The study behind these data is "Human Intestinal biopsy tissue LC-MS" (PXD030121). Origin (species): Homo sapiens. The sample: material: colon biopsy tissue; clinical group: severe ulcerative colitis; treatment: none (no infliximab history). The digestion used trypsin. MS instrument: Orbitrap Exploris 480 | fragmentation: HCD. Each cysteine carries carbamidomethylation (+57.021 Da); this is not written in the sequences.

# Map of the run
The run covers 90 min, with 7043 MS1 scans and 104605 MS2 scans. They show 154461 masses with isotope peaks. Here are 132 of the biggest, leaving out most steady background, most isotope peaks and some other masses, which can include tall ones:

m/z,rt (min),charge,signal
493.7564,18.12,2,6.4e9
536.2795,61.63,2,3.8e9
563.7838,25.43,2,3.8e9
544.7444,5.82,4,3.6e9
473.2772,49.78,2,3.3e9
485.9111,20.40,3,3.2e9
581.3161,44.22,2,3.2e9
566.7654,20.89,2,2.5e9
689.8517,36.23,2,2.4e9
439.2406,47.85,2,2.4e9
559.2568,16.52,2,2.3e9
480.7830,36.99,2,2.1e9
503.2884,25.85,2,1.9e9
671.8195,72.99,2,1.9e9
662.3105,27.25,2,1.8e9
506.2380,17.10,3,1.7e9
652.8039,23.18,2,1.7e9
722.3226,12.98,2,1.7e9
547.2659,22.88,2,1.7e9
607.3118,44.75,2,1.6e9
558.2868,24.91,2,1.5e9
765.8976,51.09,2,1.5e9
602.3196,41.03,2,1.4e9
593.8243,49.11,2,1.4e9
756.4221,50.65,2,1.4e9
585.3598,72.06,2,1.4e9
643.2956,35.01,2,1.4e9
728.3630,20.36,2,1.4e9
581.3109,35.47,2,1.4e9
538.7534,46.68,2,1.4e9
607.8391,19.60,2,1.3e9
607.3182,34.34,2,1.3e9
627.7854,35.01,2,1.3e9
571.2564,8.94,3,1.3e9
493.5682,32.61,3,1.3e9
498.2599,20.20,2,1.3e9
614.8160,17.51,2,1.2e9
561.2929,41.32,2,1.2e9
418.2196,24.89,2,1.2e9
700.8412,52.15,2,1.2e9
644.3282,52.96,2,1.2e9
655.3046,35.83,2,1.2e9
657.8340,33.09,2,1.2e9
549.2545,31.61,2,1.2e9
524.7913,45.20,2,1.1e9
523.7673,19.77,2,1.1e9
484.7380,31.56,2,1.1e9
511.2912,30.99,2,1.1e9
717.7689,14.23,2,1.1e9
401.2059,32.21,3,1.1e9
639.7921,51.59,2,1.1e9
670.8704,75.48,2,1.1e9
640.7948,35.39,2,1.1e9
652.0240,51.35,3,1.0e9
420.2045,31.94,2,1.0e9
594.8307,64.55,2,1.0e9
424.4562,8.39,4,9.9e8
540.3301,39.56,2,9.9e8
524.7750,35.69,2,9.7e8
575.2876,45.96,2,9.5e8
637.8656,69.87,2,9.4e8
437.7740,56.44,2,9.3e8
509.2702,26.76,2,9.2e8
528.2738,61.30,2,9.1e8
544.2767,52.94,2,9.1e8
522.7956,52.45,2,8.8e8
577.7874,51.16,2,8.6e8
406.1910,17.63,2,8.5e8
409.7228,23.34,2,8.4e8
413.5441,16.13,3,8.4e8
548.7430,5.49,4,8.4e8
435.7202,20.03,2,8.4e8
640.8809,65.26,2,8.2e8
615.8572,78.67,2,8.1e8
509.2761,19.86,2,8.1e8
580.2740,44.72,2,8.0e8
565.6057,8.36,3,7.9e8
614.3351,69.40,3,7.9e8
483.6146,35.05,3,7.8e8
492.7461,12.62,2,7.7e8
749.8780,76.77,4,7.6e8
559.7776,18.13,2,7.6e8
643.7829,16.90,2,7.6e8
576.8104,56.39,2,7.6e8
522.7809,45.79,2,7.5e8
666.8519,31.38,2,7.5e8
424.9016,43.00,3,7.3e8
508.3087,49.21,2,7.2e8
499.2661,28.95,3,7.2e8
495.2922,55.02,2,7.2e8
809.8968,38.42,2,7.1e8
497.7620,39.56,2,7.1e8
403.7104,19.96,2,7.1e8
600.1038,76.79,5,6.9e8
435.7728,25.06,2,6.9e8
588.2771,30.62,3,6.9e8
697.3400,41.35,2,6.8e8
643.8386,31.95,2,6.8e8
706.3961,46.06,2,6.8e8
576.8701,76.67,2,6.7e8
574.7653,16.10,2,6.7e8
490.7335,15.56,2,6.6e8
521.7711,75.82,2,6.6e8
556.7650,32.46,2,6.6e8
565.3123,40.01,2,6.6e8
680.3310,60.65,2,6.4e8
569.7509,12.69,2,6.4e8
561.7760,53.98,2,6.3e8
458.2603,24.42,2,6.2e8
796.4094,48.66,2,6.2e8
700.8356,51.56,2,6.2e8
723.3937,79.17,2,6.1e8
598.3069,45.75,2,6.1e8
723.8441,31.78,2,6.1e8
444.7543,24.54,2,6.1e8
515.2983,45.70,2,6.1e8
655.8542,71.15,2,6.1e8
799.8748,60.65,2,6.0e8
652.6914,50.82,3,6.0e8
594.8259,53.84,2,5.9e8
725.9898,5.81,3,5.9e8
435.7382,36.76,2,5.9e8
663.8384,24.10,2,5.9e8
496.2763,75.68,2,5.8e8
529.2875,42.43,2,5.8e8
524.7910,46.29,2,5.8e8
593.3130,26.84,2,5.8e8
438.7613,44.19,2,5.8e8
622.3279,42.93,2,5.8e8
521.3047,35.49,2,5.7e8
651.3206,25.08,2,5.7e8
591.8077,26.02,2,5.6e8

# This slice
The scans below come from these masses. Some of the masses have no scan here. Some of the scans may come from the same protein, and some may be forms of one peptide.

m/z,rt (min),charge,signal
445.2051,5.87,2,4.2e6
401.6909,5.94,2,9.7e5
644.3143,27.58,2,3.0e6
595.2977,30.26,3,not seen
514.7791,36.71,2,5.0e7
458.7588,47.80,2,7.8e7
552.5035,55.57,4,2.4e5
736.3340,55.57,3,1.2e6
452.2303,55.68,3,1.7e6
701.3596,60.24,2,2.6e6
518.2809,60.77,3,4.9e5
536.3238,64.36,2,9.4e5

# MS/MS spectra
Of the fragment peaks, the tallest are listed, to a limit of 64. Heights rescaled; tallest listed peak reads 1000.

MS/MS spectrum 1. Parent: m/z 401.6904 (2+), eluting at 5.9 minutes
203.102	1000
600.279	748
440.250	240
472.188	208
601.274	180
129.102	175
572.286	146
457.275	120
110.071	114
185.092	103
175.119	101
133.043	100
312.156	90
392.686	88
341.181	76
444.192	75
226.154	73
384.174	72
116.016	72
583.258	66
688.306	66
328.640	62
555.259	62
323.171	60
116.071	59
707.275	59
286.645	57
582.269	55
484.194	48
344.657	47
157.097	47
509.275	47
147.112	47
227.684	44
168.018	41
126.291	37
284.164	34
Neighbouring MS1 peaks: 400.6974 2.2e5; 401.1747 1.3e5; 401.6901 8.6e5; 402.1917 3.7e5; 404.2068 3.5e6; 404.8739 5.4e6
Matched peaks: 203.102: y2; 226.154: b2; 341.181: b3; 440.250: b4; 600.279: b5; 185.092: y2-H2O; 444.192: y4-H2O; 323.171: b3-H2O; 582.269: b5-H2O; 583.258: b5-NH3; 572.286: a5; 392.686: p-H2O(2+); 312.156: internal PDV; 133.043: imm C(cam)
Match: KPDVCPS
Chance of being right: 0.90

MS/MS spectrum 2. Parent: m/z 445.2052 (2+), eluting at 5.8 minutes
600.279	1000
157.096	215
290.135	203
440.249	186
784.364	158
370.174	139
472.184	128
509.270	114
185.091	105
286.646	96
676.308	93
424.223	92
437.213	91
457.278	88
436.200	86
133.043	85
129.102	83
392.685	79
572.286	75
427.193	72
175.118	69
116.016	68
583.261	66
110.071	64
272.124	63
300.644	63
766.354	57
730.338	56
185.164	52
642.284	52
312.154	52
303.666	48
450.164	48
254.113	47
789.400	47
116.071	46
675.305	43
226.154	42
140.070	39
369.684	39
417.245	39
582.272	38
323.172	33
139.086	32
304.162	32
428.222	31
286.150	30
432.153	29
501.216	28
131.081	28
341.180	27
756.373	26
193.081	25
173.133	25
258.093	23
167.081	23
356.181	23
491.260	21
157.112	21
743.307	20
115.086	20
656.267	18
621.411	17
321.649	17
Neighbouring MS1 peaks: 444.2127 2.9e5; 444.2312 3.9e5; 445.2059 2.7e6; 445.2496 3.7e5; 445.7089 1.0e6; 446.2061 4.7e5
Compared with scan 1, this peptide measures about 87.03 Da heavier. The peaks in common include scan 1's b2, b3, b4 and b5. Moved by the same mass: that scan's y2 to 290.135 (y3 here).
Matched peaks: 193.081: y2; 290.135: y3; 450.164: y4; 226.154: b2; 341.180: b3; 440.249: b4; 600.279: b5; 300.644: b5(2+); 784.364: b7; 392.685: b7(2+); 272.124: y3-H2O; 432.153: y4-H2O; 743.307: y7-H2O; 323.172: b3-H2O; 582.272: b5-H2O; 766.354: b7-H2O; 572.286: a5; 756.373: a7; 436.200: p-H2O(2+); 157.096: internal PS-CO; 167.081: internal PS-H2O; 185.091: internal PS; 312.154: internal PDV; 472.184: internal PDVC; 656.267: internal PDVCPS; 133.043: imm C(cam)
Match: KPDVCPSS
Chance of being right: 0.99

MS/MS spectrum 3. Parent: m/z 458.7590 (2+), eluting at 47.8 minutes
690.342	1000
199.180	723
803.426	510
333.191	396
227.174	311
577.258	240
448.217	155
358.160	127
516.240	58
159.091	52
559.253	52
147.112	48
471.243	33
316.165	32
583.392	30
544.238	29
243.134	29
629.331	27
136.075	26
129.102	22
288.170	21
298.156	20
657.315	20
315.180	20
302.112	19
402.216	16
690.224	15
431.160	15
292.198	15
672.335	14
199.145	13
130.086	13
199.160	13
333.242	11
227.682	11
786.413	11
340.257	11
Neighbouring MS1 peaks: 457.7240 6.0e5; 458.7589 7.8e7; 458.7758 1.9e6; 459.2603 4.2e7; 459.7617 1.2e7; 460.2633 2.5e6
Matched peaks: 147.112: y1; 333.191: y2; 448.217: y3; 577.258: y4; 690.342: y5; 803.426: y6; 402.216: y6(2+); 227.174: b2; 340.257: b3; 129.102: y1-H2O; 130.086: y1-NH3; 315.180: y2-H2O; 316.165: y2-NH3; 559.253: y4-H2O; 672.335: y5-H2O; 199.180: a2; 243.134: internal IE; 302.112: internal DW; 358.160: internal IED; 471.243: internal LIED; 544.238: internal IEDW; 159.091: imm W
Match: ILIEDWK
Chance of being right: 0.99

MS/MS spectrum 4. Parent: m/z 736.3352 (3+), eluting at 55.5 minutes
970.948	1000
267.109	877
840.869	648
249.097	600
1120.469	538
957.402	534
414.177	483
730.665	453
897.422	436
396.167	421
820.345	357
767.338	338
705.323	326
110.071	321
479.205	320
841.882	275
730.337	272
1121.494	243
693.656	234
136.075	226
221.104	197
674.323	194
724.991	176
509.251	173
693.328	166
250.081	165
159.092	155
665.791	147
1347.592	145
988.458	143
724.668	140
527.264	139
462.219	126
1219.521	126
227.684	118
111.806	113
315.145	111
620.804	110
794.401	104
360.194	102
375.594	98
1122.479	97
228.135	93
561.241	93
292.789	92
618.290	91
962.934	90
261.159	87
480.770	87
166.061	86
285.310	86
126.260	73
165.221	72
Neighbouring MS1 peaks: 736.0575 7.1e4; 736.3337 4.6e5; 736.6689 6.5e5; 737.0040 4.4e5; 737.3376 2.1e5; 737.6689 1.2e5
Matched peaks: 360.194: y3; 618.290: y5; 705.323: y6; 820.345: y7; 957.402: y8; 479.205: y8(2+); 1120.469: y9; 1219.521: y10; 1347.592: y11; 767.338: y12(2+); 840.869: y13(2+); 897.422: y14(2+); 970.948: y15(2+); 267.109: b2; 414.177: b3; 527.264: b4; 674.323: b5; 988.458: b7; 665.791: y11-NH3(2+); 249.097: b2-H2O; 396.167: b3-H2O; 509.251: b4-H2O; 730.337: p-H2O(3+); 730.665: p-NH3(3+); 228.135: internal QV; 261.159: internal FI; 315.145: internal WQ; 110.071: imm H; 136.075: imm Y; 159.092: imm W
Match: EHFIFWQVYHDSEEGQR
Chance of being right: 0.99

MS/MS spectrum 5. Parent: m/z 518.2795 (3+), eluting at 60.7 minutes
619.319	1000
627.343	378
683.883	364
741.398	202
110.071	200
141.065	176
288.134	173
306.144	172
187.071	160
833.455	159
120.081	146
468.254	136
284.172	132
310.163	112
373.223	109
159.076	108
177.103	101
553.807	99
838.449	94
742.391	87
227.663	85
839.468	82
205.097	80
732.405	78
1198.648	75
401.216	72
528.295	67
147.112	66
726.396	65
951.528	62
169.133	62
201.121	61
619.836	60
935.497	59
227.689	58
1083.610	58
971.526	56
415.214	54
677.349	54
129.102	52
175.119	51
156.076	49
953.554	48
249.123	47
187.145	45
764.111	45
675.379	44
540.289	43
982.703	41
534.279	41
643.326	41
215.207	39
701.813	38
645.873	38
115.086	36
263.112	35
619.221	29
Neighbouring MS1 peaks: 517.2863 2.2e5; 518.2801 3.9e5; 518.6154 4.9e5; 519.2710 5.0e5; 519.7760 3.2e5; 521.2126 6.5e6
Matched peaks: 147.112: y1; 284.172: y2; 415.214: y3; 528.295: y4; 643.326: y5; 553.807: y9(2+); 627.343: y10(2+); 683.883: y11(2+); 741.398: y12(2+); 187.071: b2; 129.102: y1-H2O; 675.379: y11-NH3(2+); 732.405: y12-H2O(2+); 159.076: a2; 110.071: imm H; 120.081: imm F
Match: ADLFRPPIDLMHK
Chance of being right: 0.99

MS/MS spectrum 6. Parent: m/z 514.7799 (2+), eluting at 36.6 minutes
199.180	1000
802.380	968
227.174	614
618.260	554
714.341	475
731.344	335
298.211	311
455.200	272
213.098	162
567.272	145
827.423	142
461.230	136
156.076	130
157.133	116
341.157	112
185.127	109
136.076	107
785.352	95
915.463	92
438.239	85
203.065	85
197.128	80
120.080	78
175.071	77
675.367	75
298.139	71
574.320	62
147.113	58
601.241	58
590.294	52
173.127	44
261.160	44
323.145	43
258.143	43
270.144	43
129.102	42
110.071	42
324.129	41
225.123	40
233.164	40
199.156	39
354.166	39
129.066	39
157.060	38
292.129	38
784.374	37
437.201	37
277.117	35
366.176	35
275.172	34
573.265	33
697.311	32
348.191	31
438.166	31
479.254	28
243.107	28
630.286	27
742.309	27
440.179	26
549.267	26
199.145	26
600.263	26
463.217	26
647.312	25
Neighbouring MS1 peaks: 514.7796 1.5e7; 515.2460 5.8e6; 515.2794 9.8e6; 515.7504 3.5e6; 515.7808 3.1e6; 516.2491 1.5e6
Matched peaks: 156.076: y1; 213.098: y2; 341.157: y3; 455.200: y4; 618.260: y5; 731.344: y6; 366.176: y6(2+); 802.380: y7; 915.463: y8; 227.174: b2; 298.211: b3; 323.145: y3-H2O; 324.129: y3-NH3; 785.352: y7-NH3; 199.180: a2; 157.133: internal LA-CO; 185.127: internal LA; 243.107: internal NQ; 348.191: internal ALY; 110.071: imm H; 136.076: imm Y
Match: LLALYNQGH
Chance of being right: 0.99

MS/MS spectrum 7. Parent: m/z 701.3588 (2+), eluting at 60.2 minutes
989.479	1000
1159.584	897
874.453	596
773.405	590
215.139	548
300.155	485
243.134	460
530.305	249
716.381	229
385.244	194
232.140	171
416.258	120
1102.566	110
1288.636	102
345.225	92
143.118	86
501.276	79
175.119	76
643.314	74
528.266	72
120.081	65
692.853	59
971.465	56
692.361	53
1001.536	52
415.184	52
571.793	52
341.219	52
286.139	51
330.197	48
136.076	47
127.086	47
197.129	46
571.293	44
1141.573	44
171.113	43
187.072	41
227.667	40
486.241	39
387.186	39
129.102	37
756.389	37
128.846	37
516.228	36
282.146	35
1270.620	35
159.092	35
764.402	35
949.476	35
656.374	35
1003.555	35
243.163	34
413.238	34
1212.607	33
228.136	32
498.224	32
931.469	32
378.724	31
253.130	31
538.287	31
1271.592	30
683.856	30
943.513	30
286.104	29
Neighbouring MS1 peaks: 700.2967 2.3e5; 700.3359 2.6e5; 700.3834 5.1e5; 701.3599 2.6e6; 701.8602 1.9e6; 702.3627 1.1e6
Matched peaks: 175.119: y1; 232.140: y2; 345.225: y3; 416.258: y4; 530.305: y5; 716.381: y6; 773.405: y7; 874.453: y8; 989.479: y9; 1102.566: y10; 1159.584: y11; 1288.636: y12; 243.134: b2; 300.155: b3; 413.238: b4; 528.266: b5; 971.465: y9-H2O; 486.241: y9-H2O(2+); 1141.573: y11-H2O; 571.293: y11-H2O(2+); 1270.620: y12-H2O; 1271.592: y12-NH3; 282.146: b3-H2O; 215.139: a2; 385.244: a4; 143.118: internal GL-CO; 171.113: internal GL; 187.072: internal EG; 286.139: internal GLD; 387.186: internal GLDT; 415.184: internal EGLD; 159.092: imm W; 571.793: y11-H2O(2+) 13C
Match: LEGLDTGWNALGR
Chance of being right: 0.99

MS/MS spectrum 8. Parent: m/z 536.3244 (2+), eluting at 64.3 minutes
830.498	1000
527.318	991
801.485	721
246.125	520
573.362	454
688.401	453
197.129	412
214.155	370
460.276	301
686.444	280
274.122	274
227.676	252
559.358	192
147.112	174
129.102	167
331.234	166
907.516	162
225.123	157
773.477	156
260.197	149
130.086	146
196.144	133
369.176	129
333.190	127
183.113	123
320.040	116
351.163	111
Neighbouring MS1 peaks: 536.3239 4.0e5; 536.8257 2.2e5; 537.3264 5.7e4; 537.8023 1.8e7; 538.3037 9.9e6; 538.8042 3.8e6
Matched peaks: 147.112: y1; 260.197: y2; 331.234: y3; 460.276: y4; 573.362: y5; 686.444: y6; 773.477: y7; 830.498: y8; 129.102: y1-H2O; 130.086: y1-NH3; 225.123: b2-NH3; 369.176: b4-NH3; 907.516: b9-H2O; 214.155: a2; 527.318: p-H2O(2+)
Match: QLGSLIEALK
Chance of being right: 0.99

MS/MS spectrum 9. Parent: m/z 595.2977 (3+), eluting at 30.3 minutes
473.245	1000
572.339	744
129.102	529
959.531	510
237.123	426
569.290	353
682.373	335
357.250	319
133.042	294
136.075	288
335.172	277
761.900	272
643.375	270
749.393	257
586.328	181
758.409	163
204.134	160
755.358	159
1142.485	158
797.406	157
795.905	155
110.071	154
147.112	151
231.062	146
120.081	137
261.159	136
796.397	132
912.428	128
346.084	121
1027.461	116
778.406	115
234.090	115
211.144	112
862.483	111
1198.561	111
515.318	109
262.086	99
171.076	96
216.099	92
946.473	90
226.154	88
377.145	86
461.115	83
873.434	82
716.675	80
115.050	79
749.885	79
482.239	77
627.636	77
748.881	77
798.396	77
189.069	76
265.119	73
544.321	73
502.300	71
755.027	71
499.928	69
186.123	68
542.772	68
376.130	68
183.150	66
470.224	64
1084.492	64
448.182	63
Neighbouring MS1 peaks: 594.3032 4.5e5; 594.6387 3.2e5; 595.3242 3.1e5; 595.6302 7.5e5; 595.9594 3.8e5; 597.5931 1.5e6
Matched peaks: 473.245: y4; 237.123: y4(2+); 586.328: y5; 749.393: y6; 862.483: y7; 959.531: y8; 544.321: y9(2+); 761.900: y13(2+); 262.086: b2; 376.130: b3; 1198.561: b10; 796.397: b14-H2O(2+); 133.042: a1; 234.090: a2; 502.300: internal YKPL; 136.075: imm Y
Match: CTNTGYKPLYIPSNR
Chance of being right: 0.99

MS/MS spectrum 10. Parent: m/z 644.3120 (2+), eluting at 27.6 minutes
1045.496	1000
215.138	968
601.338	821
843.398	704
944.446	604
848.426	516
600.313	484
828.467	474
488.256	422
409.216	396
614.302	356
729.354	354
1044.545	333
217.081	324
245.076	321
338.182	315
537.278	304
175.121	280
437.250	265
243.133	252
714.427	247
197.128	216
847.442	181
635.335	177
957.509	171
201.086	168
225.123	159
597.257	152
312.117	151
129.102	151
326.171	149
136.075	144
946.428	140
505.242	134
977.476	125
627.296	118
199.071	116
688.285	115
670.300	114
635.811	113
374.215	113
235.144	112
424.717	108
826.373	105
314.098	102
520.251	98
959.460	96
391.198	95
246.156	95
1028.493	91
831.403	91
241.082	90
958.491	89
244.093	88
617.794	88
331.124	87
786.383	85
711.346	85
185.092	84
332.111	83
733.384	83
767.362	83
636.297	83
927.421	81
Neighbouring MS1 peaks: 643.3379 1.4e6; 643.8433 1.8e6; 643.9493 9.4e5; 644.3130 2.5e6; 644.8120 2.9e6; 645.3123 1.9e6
Matched peaks: 175.121: y1; 338.182: y2; 437.250: y3; 600.313: y4; 729.354: y5; 843.398: y6; 944.446: y7; 1045.496: y8; 243.133: b2; 711.346: y5-H2O; 826.373: y6-NH3; 927.421: y7-NH3; 225.123: b2-H2O; 326.171: b3-H2O; 670.300: b6-H2O; 215.138: a2; 244.093: internal NE; 136.075: imm Y
Match: ELTTNEYVYR
Chance of being right: 0.99

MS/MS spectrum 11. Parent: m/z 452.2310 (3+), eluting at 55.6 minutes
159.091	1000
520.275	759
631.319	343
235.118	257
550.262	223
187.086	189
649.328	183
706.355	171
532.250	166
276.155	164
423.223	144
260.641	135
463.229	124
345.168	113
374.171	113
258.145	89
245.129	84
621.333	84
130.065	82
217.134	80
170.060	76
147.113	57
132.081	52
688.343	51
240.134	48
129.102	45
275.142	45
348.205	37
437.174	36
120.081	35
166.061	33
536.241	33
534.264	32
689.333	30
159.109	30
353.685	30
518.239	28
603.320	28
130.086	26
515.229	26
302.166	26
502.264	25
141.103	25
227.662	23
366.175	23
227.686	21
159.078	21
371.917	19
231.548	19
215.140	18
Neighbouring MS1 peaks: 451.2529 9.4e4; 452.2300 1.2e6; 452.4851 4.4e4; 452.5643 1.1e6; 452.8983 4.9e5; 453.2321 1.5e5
Matched peaks: 147.113: y1; 276.155: y2; 423.223: y3; 520.275: y4; 260.641: y4(2+); 706.355: y5; 353.685: y5(2+); 235.118: b2; 348.205: b3; 463.229: b4; 550.262: b5; 649.328: b6; 129.102: y1-H2O; 130.086: y1-NH3; 258.145: y2-H2O; 502.264: y4-H2O; 688.343: y5-H2O; 689.333: y5-NH3; 345.168: y5-NH3(2+); 532.250: b5-H2O; 631.319: b6-H2O; 621.333: a6; 217.134: internal PF-CO; 245.129: internal PF; 366.175: internal HID; 374.171: internal PFE; 120.081: imm F; 159.091: imm W
Match: PHIDSVWPFEK
Chance of being right: 0.99

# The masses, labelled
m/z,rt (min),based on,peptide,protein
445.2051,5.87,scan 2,KPDVCPSS,IFI30
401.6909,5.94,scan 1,KPDVCPS,IFI30
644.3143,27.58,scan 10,ELTTNEYVYR,PRKCSH
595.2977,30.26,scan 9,CTNTGYKPLYIPSNR,PRKCSH
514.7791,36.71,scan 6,LLALYNQGH,VAT1
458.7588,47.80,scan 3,ILIEDWK,PRKCSH
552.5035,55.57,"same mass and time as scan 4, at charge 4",EHFIFWQVYHDSEEGQR,UBXN7
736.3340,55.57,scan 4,EHFIFWQVYHDSEEGQR,UBXN7
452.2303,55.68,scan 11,PHIDSVWPFEK,VAT1
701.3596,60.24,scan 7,LEGLDTGWNALGR,SPTB
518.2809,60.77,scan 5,ADLFRPPIDLMHK,UBXN7
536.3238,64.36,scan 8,QLGSLIEALK,TRIM38

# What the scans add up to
- Scans 1 and 2: 2 peptides of Gamma-interferon-inducible lysosomal thiol reductase (IFI30, P13284). These scans cover residues 233-240 of its 250 residues.
- Scans 3, 9 and 10: 3 peptides of Glucosidase 2 subunit beta (PRKCSH, P14314). These scans cover residues 77-91, 143-149 and 417-426 of its 528 residues.
- Scans 4 and 5: 2 peptides of UBX domain-containing protein 7 (UBXN7, O94888). These scans cover residues 139-151 and 199-215 of its 489 residues.
- Scans 6 and 11: 2 peptides of Synaptic vesicle membrane protein VAT-1 homolog (VAT1, Q99536). These scans cover residues 345-353 and 356-366 of its 393 residues.